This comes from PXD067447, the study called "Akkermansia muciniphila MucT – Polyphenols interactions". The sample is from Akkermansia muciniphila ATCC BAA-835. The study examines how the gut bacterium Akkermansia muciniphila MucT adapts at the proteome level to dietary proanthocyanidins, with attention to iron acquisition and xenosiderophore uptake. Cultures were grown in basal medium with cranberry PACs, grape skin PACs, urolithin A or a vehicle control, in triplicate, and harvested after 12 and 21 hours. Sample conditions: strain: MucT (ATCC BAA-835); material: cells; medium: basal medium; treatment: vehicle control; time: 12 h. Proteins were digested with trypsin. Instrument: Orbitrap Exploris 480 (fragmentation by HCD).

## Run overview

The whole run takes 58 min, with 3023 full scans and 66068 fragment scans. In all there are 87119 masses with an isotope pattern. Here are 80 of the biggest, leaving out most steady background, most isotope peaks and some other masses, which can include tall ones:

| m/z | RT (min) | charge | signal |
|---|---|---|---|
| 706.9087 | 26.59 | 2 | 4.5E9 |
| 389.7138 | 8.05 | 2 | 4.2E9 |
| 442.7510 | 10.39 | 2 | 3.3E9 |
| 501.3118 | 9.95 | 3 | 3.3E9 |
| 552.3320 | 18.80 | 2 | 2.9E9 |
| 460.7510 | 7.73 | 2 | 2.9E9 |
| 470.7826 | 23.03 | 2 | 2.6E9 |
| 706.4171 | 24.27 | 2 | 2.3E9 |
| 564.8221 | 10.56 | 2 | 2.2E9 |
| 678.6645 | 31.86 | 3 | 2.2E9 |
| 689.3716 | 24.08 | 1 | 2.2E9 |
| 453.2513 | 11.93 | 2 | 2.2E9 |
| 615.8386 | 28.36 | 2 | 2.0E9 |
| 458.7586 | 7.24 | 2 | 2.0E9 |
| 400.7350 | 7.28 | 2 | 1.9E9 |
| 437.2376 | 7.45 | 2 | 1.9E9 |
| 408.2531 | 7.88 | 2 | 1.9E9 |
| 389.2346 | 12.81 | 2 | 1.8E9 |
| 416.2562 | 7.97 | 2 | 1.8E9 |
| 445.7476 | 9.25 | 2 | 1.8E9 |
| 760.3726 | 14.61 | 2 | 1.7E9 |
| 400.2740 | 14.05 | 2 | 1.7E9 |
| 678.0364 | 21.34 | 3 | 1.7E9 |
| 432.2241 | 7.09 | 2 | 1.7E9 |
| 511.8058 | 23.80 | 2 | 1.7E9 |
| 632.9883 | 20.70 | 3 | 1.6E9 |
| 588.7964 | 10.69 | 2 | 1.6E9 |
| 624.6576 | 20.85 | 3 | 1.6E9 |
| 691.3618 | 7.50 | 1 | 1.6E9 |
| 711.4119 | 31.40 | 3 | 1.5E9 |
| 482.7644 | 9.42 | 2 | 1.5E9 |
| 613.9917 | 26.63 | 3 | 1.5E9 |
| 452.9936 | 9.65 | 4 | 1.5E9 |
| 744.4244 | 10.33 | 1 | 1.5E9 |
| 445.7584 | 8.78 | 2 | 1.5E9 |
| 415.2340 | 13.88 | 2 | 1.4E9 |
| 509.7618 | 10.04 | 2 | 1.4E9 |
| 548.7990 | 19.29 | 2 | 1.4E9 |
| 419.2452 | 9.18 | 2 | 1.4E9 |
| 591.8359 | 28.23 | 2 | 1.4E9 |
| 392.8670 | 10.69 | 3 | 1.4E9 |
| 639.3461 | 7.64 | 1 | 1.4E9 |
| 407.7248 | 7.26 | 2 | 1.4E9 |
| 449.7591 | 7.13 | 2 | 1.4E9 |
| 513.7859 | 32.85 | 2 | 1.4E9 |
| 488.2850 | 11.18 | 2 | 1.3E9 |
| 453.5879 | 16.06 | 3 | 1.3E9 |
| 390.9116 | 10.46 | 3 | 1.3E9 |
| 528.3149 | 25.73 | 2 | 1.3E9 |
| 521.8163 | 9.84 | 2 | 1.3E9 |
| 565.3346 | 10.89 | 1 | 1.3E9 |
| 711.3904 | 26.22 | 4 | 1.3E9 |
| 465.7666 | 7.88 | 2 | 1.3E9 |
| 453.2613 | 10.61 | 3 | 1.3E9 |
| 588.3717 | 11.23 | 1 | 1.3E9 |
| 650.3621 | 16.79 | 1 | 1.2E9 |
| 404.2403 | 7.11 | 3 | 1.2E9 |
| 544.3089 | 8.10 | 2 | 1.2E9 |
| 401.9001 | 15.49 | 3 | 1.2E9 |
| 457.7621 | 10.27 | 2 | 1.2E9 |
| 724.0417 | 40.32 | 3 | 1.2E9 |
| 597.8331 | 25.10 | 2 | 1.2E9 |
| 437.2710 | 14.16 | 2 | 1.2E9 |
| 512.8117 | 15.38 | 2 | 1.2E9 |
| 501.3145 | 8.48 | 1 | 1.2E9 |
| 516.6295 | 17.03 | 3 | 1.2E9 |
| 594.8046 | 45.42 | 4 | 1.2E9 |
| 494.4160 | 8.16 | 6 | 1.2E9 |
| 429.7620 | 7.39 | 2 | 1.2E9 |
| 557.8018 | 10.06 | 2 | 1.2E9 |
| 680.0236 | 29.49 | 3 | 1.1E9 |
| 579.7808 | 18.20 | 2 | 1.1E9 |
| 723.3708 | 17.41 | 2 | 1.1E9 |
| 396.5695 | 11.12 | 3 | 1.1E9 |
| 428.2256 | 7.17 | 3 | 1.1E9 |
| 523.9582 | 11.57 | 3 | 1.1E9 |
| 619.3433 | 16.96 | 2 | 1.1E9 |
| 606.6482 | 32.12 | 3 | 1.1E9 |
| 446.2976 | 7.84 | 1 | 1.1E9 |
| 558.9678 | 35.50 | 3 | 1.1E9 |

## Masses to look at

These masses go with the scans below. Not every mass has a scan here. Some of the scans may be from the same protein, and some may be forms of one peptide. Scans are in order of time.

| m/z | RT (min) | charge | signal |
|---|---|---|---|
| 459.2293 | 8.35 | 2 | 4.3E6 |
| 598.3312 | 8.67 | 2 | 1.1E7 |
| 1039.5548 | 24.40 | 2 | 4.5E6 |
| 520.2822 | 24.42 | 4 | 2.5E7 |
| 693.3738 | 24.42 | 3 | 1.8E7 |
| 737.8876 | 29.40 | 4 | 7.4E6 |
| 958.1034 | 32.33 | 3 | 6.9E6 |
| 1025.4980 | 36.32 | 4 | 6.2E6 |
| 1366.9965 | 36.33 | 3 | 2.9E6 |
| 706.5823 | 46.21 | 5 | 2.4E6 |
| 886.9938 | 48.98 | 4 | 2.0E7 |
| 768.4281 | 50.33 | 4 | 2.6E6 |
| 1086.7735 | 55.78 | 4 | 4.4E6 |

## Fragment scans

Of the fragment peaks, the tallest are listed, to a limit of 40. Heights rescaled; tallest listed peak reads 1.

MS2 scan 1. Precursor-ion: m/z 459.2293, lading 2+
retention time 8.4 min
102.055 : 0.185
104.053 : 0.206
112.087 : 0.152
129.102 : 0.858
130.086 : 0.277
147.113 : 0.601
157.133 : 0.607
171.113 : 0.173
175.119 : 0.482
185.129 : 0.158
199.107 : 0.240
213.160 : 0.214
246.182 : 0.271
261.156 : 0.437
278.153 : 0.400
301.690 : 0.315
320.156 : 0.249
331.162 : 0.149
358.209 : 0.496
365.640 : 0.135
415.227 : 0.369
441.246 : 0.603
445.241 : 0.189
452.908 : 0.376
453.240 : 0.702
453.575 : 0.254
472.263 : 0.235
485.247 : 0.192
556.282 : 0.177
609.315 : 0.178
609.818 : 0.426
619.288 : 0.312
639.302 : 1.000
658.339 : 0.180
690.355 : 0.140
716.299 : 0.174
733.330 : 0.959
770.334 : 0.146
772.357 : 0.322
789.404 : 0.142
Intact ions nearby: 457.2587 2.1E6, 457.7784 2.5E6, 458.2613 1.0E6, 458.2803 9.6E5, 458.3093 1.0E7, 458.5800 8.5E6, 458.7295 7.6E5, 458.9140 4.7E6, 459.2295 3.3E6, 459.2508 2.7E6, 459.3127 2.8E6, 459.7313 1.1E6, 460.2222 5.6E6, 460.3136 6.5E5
Candidates:
1) ALNC[+71.0371]SGGPK (prob. 90%)
Fragment annotation:
102.055 : 0.185 <unassigned>
104.053 : 0.206 <unassigned>
112.087 : 0.152 <unassigned>
129.102 : 0.858 <y1-18>
130.086 : 0.277 <y1-17>
147.113 : 0.601 <y1>
157.133 : 0.607 <a2>
171.113 : 0.173 <unassigned>
175.119 : 0.482 <unassigned>
185.129 : 0.158 <b2>
199.107 : 0.240 <unassigned>
213.160 : 0.214 <unassigned>
246.182 : 0.271 <unassigned>
261.156 : 0.437 <unassigned>
278.153 : 0.400 <unassigned>
301.690 : 0.315 <unassigned>
320.156 : 0.249 <unassigned>
331.162 : 0.149 <unassigned>
358.209 : 0.496 <y4>
365.640 : 0.135 <unassigned>
415.227 : 0.369 <unassigned>
441.246 : 0.603 <unassigned>
445.241 : 0.189 <y5>
452.908 : 0.376 <unassigned>
453.240 : 0.702 <unassigned>
453.575 : 0.254 <unassigned>
472.263 : 0.235 <unassigned>
485.247 : 0.192 <unassigned>
556.282 : 0.177 <unassigned>
609.315 : 0.178 <unassigned>
609.818 : 0.426 <unassigned>
619.288 : 0.312 <y6>
639.302 : 1.000 <unassigned>
658.339 : 0.180 <unassigned>
690.355 : 0.140 <unassigned>
716.299 : 0.174 <y7-17>
733.330 : 0.959 <y7>
770.334 : 0.146 <unassigned>
772.357 : 0.322 <unassigned>
789.404 : 0.142 <unassigned>

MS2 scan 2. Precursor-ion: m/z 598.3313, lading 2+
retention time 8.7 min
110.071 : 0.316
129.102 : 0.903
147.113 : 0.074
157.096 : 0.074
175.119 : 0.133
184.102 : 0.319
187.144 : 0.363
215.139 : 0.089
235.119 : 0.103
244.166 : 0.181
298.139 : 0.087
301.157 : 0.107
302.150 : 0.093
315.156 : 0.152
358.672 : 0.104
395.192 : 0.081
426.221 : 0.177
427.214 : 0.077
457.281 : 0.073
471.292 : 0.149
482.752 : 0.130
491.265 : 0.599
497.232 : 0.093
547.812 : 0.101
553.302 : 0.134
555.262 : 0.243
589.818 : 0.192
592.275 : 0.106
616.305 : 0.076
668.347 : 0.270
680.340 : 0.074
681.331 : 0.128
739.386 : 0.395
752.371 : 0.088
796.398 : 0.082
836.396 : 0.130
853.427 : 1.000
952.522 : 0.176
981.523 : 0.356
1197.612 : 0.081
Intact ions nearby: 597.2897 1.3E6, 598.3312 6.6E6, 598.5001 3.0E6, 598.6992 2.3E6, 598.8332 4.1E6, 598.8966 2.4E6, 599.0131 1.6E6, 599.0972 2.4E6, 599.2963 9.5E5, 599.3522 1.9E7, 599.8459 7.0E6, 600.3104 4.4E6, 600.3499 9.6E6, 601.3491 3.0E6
Candidates:
1) TLKNAIEHNR (prob. 99%)
Fragment annotation:
110.071 : 0.316 <immonium H>
129.102 : 0.903 <unassigned>
147.113 : 0.074 <unassigned>
157.096 : 0.074 <unassigned>
175.119 : 0.133 <y1>
184.102 : 0.319 <unassigned>
187.144 : 0.363 <a2>
215.139 : 0.089 <b2>
235.119 : 0.103 <unassigned>
244.166 : 0.181 <unassigned>
298.139 : 0.087 <unassigned>
301.157 : 0.107 <unassigned>
302.150 : 0.093 <unassigned>
315.156 : 0.152 <unassigned>
358.672 : 0.104 <unassigned>
395.192 : 0.081 <unassigned>
426.221 : 0.177 <y3>
427.214 : 0.077 <y7^2>
457.281 : 0.073 <b4>
471.292 : 0.149 <unassigned>
482.752 : 0.130 <y8-17^2>
491.265 : 0.599 <y8^2>
497.232 : 0.093 <unassigned>
547.812 : 0.101 <y9^2>
553.302 : 0.134 <unassigned>
555.262 : 0.243 <y4>
589.818 : 0.192 <precursor-17^2>
592.275 : 0.106 <unassigned>
616.305 : 0.076 <unassigned>
668.347 : 0.270 <y5>
680.340 : 0.074 <unassigned>
681.331 : 0.128 <unassigned>
739.386 : 0.395 <y6>
752.371 : 0.088 <unassigned>
796.398 : 0.082 <unassigned>
836.396 : 0.130 <y7-17>
853.427 : 1.000 <y7>
952.522 : 0.176 <unassigned>
981.523 : 0.356 <y8>
1197.612 : 0.081 <unassigned>

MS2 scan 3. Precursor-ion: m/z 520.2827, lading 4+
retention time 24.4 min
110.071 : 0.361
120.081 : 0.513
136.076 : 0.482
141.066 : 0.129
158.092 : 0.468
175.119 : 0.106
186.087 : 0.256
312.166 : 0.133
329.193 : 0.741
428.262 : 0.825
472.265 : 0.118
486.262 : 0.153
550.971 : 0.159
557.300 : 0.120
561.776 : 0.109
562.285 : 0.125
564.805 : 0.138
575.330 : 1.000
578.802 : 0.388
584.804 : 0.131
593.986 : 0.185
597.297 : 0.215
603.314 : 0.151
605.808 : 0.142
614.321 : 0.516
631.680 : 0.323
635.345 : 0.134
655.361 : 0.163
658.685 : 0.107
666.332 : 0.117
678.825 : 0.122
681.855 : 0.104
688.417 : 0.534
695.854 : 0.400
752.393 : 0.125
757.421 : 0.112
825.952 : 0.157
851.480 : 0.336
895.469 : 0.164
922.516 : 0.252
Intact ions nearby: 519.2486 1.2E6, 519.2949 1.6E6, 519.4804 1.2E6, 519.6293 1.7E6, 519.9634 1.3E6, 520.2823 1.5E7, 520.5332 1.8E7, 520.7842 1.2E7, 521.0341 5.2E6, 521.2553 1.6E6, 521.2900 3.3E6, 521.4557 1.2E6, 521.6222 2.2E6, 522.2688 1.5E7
Candidates:
1) NAIEHNRLAHAYLFVGPR (prob. 99%)
Fragment annotation:
110.071 : 0.361 <immonium H>
120.081 : 0.513 <immonium F>
136.076 : 0.482 <immonium Y>
141.066 : 0.129 <unassigned>
158.092 : 0.468 <a2>
175.119 : 0.106 <y1>
186.087 : 0.256 <b2>
312.166 : 0.133 <y3-17>
329.193 : 0.741 <y3>
428.262 : 0.825 <y4>
472.265 : 0.118 <unassigned>
486.262 : 0.153 <unassigned>
550.971 : 0.159 <y14^3>
557.300 : 0.120 <y10-17^2>
561.776 : 0.109 <unassigned>
562.285 : 0.125 <unassigned>
564.805 : 0.138 <unassigned>
575.330 : 1.000 <y5>
578.802 : 0.388 <b10^2>
584.804 : 0.131 <unassigned>
593.986 : 0.185 <y15^3>
597.297 : 0.215 <unassigned>
603.314 : 0.151 <unassigned>
605.808 : 0.142 <b11-17^2>
614.321 : 0.516 <b11^2>
631.680 : 0.323 <y16^3>
635.345 : 0.134 <unassigned>
655.361 : 0.163 <y17^3>
658.685 : 0.107 <unassigned>
666.332 : 0.117 <unassigned>
678.825 : 0.122 <unassigned>
681.855 : 0.104 <unassigned>
688.417 : 0.534 <y6>
695.854 : 0.400 <b12^2>
752.393 : 0.125 <b13^2>
757.421 : 0.112 <y13^2>
825.952 : 0.157 <y14^2>
851.480 : 0.336 <y7>
895.469 : 0.164 <b16-17^2>
922.516 : 0.252 <y8>

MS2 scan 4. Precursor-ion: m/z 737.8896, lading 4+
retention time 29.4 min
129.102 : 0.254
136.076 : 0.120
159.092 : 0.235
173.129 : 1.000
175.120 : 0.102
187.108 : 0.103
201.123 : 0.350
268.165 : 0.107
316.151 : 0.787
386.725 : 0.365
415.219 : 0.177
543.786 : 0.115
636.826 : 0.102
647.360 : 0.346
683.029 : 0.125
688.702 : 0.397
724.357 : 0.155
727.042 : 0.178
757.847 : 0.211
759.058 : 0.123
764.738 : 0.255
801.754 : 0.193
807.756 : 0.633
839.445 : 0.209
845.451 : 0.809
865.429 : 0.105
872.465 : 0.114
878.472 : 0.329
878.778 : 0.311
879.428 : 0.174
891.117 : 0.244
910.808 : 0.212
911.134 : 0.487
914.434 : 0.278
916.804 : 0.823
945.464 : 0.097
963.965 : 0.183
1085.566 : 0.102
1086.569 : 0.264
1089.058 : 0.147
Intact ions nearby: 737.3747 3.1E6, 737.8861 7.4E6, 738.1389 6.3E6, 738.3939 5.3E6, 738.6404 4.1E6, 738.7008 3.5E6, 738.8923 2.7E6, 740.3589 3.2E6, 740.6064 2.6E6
Candidates:
1) SLDVLEIDGASNRGIDHIRDLRDNVR (prob. 90%)
Fragment annotation:
129.102 : 0.254 <unassigned>
136.076 : 0.120 <unassigned>
159.092 : 0.235 <unassigned>
173.129 : 1.000 <a2>
175.120 : 0.102 <y1>
187.108 : 0.103 <unassigned>
201.123 : 0.350 <b2>
268.165 : 0.107 <unassigned>
316.151 : 0.787 <b3>
386.725 : 0.365 <y6^2>
415.219 : 0.177 <b4>
543.786 : 0.115 <unassigned>
636.826 : 0.102 <unassigned>
647.360 : 0.346 <y10^2>
683.029 : 0.125 <unassigned>
688.702 : 0.397 <y18^3>
724.357 : 0.155 <unassigned>
727.042 : 0.178 <y19^3>
757.847 : 0.211 <unassigned>
759.058 : 0.123 <unassigned>
764.738 : 0.255 <y20^3>
801.754 : 0.193 <unassigned>
807.756 : 0.633 <y21^3>
839.445 : 0.209 <unassigned>
845.451 : 0.809 <y22^3>
865.429 : 0.105 <unassigned>
872.465 : 0.114 <unassigned>
878.472 : 0.329 <y23^3>
878.778 : 0.311 <unassigned>
879.428 : 0.174 <unassigned>
891.117 : 0.244 <unassigned>
910.808 : 0.212 <unassigned>
911.134 : 0.487 <unassigned>
914.434 : 0.278 <unassigned>
916.804 : 0.823 <y24^3>
945.464 : 0.097 <unassigned>
963.965 : 0.183 <unassigned>
1085.566 : 0.102 <unassigned>
1086.569 : 0.264 <unassigned>
1089.058 : 0.147 <b20^2>

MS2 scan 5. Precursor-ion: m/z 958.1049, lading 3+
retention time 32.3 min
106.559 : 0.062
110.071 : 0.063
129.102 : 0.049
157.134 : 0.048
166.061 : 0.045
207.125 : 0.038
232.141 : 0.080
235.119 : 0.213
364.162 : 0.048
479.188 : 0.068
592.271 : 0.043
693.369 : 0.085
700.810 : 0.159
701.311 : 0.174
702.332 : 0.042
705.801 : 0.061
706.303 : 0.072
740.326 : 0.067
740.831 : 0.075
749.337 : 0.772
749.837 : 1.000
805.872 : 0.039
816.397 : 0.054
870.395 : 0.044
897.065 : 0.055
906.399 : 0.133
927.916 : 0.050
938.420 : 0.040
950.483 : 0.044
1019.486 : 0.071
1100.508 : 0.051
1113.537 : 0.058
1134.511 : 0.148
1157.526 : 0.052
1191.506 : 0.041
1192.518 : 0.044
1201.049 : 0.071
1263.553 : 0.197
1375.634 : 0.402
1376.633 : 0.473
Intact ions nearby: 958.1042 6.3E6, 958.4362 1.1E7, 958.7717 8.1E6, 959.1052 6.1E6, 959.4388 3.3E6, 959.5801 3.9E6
Candidates:
1) ALNC[+71.0371]SGGPKVDFDPHEDICEEIAEGR (prob. 35%)
2) something else (prob. 65%)
Fragment annotation:
106.559 : 0.062 <unassigned>
110.071 : 0.063 <immonium H>
129.102 : 0.049 <unassigned>
157.134 : 0.048 <a2>
166.061 : 0.045 <unassigned>
207.125 : 0.038 <int(PH-28)>
232.141 : 0.080 <y2>
235.119 : 0.213 <int(PH)>
364.162 : 0.048 <int(PHE)>
479.188 : 0.068 <int(DPHE)>
592.271 : 0.043 <int(PHEDI)>
693.369 : 0.085 <unassigned>
700.810 : 0.159 <y12^2>
701.311 : 0.174 <y12^2 iso1>
702.332 : 0.042 <unassigned>
705.801 : 0.061 <unassigned>
706.303 : 0.072 <unassigned>
740.326 : 0.067 <y13-18^2>
740.831 : 0.075 <y13-18^2 iso1>
749.337 : 0.772 <y13^2>
749.837 : 1.000 <y13^2 iso1>
805.872 : 0.039 <unassigned>
816.397 : 0.054 <unassigned>
870.395 : 0.044 <unassigned>
897.065 : 0.055 <unassigned>
906.399 : 0.133 <y8>
927.916 : 0.050 <unassigned>
938.420 : 0.040 <unassigned>
950.483 : 0.044 <unassigned>
1019.486 : 0.071 <y9>
1100.508 : 0.051 <unassigned>
1113.537 : 0.058 <b11>
1134.511 : 0.148 <y10>
1157.526 : 0.052 <unassigned>
1191.506 : 0.041 <unassigned>
1192.518 : 0.044 <unassigned>
1201.049 : 0.071 <unassigned>
1263.553 : 0.197 <y11>
1375.634 : 0.402 <b13>
1376.633 : 0.473 <b13 iso1>

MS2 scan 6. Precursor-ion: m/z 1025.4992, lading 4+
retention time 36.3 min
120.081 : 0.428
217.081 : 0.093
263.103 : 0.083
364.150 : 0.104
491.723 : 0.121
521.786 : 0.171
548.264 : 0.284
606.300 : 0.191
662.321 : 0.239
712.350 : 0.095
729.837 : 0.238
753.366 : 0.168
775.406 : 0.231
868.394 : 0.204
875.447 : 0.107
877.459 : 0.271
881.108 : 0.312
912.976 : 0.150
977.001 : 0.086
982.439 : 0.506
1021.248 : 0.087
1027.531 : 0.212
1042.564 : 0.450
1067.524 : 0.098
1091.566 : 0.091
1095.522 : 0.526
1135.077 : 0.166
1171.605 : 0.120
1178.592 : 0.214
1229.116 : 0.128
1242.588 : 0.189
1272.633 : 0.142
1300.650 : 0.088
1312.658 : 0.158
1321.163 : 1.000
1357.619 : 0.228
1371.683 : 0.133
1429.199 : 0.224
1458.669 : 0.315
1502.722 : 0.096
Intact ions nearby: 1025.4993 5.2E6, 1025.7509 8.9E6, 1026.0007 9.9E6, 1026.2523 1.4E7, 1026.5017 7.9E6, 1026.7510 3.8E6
Candidates:
1) RTNSFFDNLFDTPSTSSQTQAPVEKEEPAVLSQQSGR (prob. 99%)
Fragment annotation:
120.081 : 0.428 <immonium F>
217.081 : 0.093 <int(DT)>
263.103 : 0.083 <int(FD)>
364.150 : 0.104 <int(FDT)>
491.723 : 0.121 <b8^2>
521.786 : 0.171 <y10^2>
548.264 : 0.284 <b9^2>
606.300 : 0.191 <b5>
662.321 : 0.239 <y6>
712.350 : 0.095 <int(PVEKEE)>
729.837 : 0.238 <b12^2>
753.366 : 0.168 <b6>
775.406 : 0.231 <y7>
868.394 : 0.204 <b7>
875.447 : 0.107 <unassigned>
877.459 : 0.271 <y16^2>
881.108 : 0.312 <y25^3>
912.976 : 0.150 <y17^2>
977.001 : 0.086 <y18^2>
982.439 : 0.506 <b8>
1021.248 : 0.087 <precursor-17^4>
1027.531 : 0.212 <y19^2>
1042.564 : 0.450 <y10>
1067.524 : 0.098 <a9>
1091.566 : 0.091 <y20^2>
1095.522 : 0.526 <b9>
1135.077 : 0.166 <y21^2>
1171.605 : 0.120 <y11>
1178.592 : 0.214 <y22^2>
1229.116 : 0.128 <y23^2>
1242.588 : 0.189 <b10>
1272.633 : 0.142 <y24^2>
1300.650 : 0.088 <y12>
1312.658 : 0.158 <unassigned>
1321.163 : 1.000 <y25^2>
1357.619 : 0.228 <b11>
1371.683 : 0.133 <y26^2>
1429.199 : 0.224 <y27^2>
1458.669 : 0.315 <b12>
1502.722 : 0.096 <y28^2>

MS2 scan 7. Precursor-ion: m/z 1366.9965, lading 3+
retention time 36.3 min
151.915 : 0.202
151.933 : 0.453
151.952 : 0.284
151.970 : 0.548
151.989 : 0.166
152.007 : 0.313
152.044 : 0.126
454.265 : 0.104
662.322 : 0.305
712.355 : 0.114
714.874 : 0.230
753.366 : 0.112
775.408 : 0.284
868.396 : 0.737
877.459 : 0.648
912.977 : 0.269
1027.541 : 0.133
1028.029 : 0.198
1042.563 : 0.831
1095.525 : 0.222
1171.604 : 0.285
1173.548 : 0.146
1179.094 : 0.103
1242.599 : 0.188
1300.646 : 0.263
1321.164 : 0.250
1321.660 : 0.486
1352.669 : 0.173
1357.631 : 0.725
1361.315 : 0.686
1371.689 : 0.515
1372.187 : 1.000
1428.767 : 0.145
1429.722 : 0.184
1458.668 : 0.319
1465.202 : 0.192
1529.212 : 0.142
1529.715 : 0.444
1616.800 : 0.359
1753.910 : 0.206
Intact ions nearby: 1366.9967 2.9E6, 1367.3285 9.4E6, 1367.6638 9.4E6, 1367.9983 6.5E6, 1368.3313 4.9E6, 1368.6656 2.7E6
Same neutral mass as scan 6, at another charge and at about the same time. The peaks in common include scan 6's y10, y11, y12, y16^2, y17^2, y19^2, y25^2 and y26^2.
Candidates:
1) RTNSFFDNLFDTPSTSSQTQAPVEKEEPAVLSQQSGR (prob. 90%)
Fragment annotation:
151.915 : 0.202 <unassigned>
151.933 : 0.453 <unassigned>
151.952 : 0.284 <unassigned>
151.970 : 0.548 <unassigned>
151.989 : 0.166 <unassigned>
152.007 : 0.313 <unassigned>
152.044 : 0.126 <unassigned>
454.265 : 0.104 <int(PVEK)>
662.322 : 0.305 <y6>
712.355 : 0.114 <int(PVEKEE)>
714.874 : 0.230 <y13^2>
753.366 : 0.112 <b6>
775.408 : 0.284 <y7>
868.396 : 0.737 <b7>
877.459 : 0.648 <y16^2>
912.977 : 0.269 <y17^2>
1027.541 : 0.133 <y19^2>
1028.029 : 0.198 <unassigned>
1042.563 : 0.831 <y10>
1095.525 : 0.222 <b9>
1171.604 : 0.285 <y11>
1173.548 : 0.146 <b21^2>
1179.094 : 0.103 <unassigned>
1242.599 : 0.188 <b10>
1300.646 : 0.263 <y12>
1321.164 : 0.250 <y25^2>
1321.660 : 0.486 <y25^2 iso1>
1352.669 : 0.173 <unassigned>
1357.631 : 0.725 <b11>
1361.315 : 0.686 <precursor-17^3>
1371.689 : 0.515 <y26^2>
1372.187 : 1.000 <y26^2 iso1>
1428.767 : 0.145 <y13>
1429.722 : 0.184 <unassigned>
1458.668 : 0.319 <b12>
1465.202 : 0.192 <unassigned>
1529.212 : 0.142 <b27^2>
1529.715 : 0.444 <b27^2 iso1>
1616.800 : 0.359 <unassigned>
1753.910 : 0.206 <y16>

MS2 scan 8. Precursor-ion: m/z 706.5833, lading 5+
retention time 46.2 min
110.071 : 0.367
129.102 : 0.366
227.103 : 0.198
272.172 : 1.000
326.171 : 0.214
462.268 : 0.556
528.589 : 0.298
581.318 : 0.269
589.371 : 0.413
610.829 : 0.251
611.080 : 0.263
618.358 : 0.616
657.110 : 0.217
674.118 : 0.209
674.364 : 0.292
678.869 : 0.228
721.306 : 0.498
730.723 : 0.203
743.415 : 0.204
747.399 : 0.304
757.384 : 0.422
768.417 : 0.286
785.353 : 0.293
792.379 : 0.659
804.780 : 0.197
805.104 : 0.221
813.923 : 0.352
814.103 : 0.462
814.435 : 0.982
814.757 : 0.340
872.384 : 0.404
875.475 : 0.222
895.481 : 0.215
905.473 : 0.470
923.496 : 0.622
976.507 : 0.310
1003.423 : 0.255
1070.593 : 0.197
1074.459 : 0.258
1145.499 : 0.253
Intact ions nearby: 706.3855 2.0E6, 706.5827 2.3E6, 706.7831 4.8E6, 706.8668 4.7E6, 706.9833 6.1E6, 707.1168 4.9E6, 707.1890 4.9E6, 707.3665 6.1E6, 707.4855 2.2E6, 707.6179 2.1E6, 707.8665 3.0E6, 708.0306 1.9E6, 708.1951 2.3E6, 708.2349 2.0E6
Candidates:
1) C[+71.0371]QRFDLRPIPSEIIAEHLLHIASAEGVSLSR (prob. 35%)
2) something else (prob. 65%)
Fragment annotation:
110.071 : 0.367 <immonium H>
129.102 : 0.366 <unassigned>
227.103 : 0.198 <unassigned>
272.172 : 1.000 <unassigned>
326.171 : 0.214 <unassigned>
462.268 : 0.556 <y4>
528.589 : 0.298 <unassigned>
581.318 : 0.269 <unassigned>
589.371 : 0.413 <unassigned>
610.829 : 0.251 <unassigned>
611.080 : 0.263 <unassigned>
618.358 : 0.616 <y6>
657.110 : 0.217 <unassigned>
674.118 : 0.209 <unassigned>
674.364 : 0.292 <unassigned>
678.869 : 0.228 <unassigned>
721.306 : 0.498 <b5>
730.723 : 0.203 <b18^3>
743.415 : 0.204 <unassigned>
747.399 : 0.304 <y7>
757.384 : 0.422 <b12^2>
768.417 : 0.286 <b19^3>
785.353 : 0.293 <unassigned>
792.379 : 0.659 <unassigned>
804.780 : 0.197 <unassigned>
805.104 : 0.221 <unassigned>
813.923 : 0.352 <b13^2>
814.103 : 0.462 <b20^3>
814.435 : 0.982 <b20^3 iso1>
814.757 : 0.340 <unassigned>
872.384 : 0.404 <unassigned>
875.475 : 0.222 <b22^3>
895.481 : 0.215 <y17^2>
905.473 : 0.470 <y9>
923.496 : 0.622 <unassigned>
976.507 : 0.310 <y10>
1003.423 : 0.255 <unassigned>
1070.593 : 0.197 <unassigned>
1074.459 : 0.258 <unassigned>
1145.499 : 0.253 <unassigned>

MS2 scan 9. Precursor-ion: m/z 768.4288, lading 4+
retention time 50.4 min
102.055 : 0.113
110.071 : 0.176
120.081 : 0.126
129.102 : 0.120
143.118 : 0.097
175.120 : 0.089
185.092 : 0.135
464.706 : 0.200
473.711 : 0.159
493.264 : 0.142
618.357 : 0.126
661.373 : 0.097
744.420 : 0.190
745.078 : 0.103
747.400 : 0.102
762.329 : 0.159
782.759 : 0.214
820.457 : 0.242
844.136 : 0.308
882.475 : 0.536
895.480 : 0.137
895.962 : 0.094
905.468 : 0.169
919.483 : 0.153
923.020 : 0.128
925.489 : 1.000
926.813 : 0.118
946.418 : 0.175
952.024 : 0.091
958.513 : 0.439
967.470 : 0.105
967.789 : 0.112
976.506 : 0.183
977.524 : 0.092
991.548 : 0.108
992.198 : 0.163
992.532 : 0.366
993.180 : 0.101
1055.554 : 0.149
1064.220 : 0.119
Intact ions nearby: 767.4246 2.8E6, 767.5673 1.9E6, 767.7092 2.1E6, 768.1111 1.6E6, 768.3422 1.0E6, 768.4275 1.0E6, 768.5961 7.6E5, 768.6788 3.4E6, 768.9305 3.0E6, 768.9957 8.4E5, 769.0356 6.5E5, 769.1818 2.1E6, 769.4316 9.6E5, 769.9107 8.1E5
Candidates:
1) FDLRPIPSEIIAEHLLHIASAEGVSLSR (prob. 90%)
Fragment annotation:
102.055 : 0.113 <immonium E>
110.071 : 0.176 <immonium H>
120.081 : 0.126 <immonium F>
129.102 : 0.120 <unassigned>
143.118 : 0.097 <unassigned>
175.120 : 0.089 <y1>
185.092 : 0.135 <unassigned>
464.706 : 0.200 <unassigned>
473.711 : 0.159 <unassigned>
493.264 : 0.142 <unassigned>
618.357 : 0.126 <y6>
661.373 : 0.097 <b17^3>
744.420 : 0.190 <unassigned>
745.078 : 0.103 <unassigned>
747.400 : 0.102 <y7>
762.329 : 0.159 <unassigned>
782.759 : 0.214 <unassigned>
820.457 : 0.242 <unassigned>
844.136 : 0.308 <unassigned>
882.475 : 0.536 <unassigned>
895.480 : 0.137 <y17^2>
895.962 : 0.094 <unassigned>
905.468 : 0.169 <y9>
919.483 : 0.153 <unassigned>
923.020 : 0.128 <b16^2>
925.489 : 1.000 <unassigned>
926.813 : 0.118 <unassigned>
946.418 : 0.175 <unassigned>
952.024 : 0.091 <y18^2>
958.513 : 0.439 <unassigned>
967.470 : 0.105 <unassigned>
967.789 : 0.112 <unassigned>
976.506 : 0.183 <y10>
977.524 : 0.092 <unassigned>
991.548 : 0.108 <b17^2>
992.198 : 0.163 <unassigned>
992.532 : 0.366 <unassigned>
993.180 : 0.101 <unassigned>
1055.554 : 0.149 <b9>
1064.220 : 0.119 <unassigned>

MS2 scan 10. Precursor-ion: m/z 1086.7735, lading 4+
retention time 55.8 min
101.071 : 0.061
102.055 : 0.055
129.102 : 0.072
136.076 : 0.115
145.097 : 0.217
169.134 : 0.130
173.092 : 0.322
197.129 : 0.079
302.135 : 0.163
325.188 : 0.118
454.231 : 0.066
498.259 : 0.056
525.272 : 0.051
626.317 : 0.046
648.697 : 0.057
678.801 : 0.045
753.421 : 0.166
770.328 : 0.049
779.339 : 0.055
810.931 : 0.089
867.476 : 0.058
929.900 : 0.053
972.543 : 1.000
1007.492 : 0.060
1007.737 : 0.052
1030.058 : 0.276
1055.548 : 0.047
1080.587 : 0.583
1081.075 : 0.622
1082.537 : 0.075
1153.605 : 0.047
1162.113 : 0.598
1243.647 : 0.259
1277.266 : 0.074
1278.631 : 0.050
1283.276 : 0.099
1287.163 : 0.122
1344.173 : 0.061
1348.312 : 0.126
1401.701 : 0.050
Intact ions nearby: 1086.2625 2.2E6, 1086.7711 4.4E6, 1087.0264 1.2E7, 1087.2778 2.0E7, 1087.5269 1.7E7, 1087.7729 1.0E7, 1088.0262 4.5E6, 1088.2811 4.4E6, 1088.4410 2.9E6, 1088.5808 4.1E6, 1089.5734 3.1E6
Candidates:
1) TAEPVQEASKEENEDNSYYTDPLIDAAMEIFRARIISQ (prob. 90%)
Fragment annotation:
101.071 : 0.061 <immonium Q>
102.055 : 0.055 <immonium E>
129.102 : 0.072 <unassigned>
136.076 : 0.115 <immonium Y>
145.097 : 0.217 <a2>
169.134 : 0.130 <int(PV-28)>
173.092 : 0.322 <b2>
197.129 : 0.079 <int(PV)>
302.135 : 0.163 <b3>
325.188 : 0.118 <int(PVQ)>
454.231 : 0.066 <int(EPVQ)>
498.259 : 0.056 <b5>
525.272 : 0.051 <int(PVQEA)>
626.317 : 0.046 <b6>
648.697 : 0.057 <y17^3>
678.801 : 0.045 <unassigned>
753.421 : 0.166 <y13^2>
770.328 : 0.049 <unassigned>
779.339 : 0.055 <unassigned>
810.931 : 0.089 <y14^2>
867.476 : 0.058 <y15^2>
929.900 : 0.053 <b17^2>
972.543 : 1.000 <y17^2>
1007.492 : 0.060 <unassigned>
1007.737 : 0.052 <unassigned>
1030.058 : 0.276 <y18^2>
1055.548 : 0.047 <unassigned>
1080.587 : 0.583 <y19^2>
1081.075 : 0.622 <unassigned>
1082.537 : 0.075 <unassigned>
1153.605 : 0.047 <y20-17^2>
1162.113 : 0.598 <y20^2>
1243.647 : 0.259 <y21^2>
1277.266 : 0.074 <unassigned>
1278.631 : 0.050 <y22-17^2>
1283.276 : 0.099 <unassigned>
1287.163 : 0.122 <y22^2>
1344.173 : 0.061 <y23^2>
1348.312 : 0.126 <y35^3>
1401.701 : 0.050 <y24^2>

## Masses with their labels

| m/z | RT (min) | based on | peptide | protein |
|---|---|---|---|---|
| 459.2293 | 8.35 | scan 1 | ALNC[+71.0371]SGGPK | dnaX |
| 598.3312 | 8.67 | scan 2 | TLKNAIEHNR | dnaX |
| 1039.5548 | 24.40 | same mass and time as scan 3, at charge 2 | NAIEHNRLAHAYLFVGPR | dnaX |
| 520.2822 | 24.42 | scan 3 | NAIEHNRLAHAYLFVGPR | dnaX |
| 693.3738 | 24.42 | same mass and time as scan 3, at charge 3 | NAIEHNRLAHAYLFVGPR | dnaX |
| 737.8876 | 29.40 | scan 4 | SLDVLEIDGASNRGIDHIRDLRDNVR | dnaX |
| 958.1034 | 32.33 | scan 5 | ALNC[+71.0371]SGGPKVDFDPHEDICEEIAEGR (only a guess) | dnaX, if the peptide is right |
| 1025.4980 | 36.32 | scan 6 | RTNSFFDNLFDTPSTSSQTQAPVEKEEPAVLSQQSGR | dnaX |
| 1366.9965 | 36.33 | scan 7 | RTNSFFDNLFDTPSTSSQTQAPVEKEEPAVLSQQSGR | dnaX |
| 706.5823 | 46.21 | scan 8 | C[+71.0371]QRFDLRPIPSEIIAEHLLHIASAEGVSLSR (only a guess) | dnaX, if the peptide is right |
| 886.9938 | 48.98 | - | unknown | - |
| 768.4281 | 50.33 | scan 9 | FDLRPIPSEIIAEHLLHIASAEGVSLSR | dnaX |
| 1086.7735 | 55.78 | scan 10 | TAEPVQEASKEENEDNSYYTDPLIDAAMEIFRARIISQ | dnaX |

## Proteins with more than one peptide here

- Scans 1, 2, 3, 4, 6, 7, 9 and 10: 7 peptides of DNA polymerase III subunit gamma/tau (dnaX, B2URG8). These scans cover residues 27-47, 61-69, 87-112, 173-200, 542-578 and 695-732 of its 732 residues. Scans 5 and 8 may belong here too.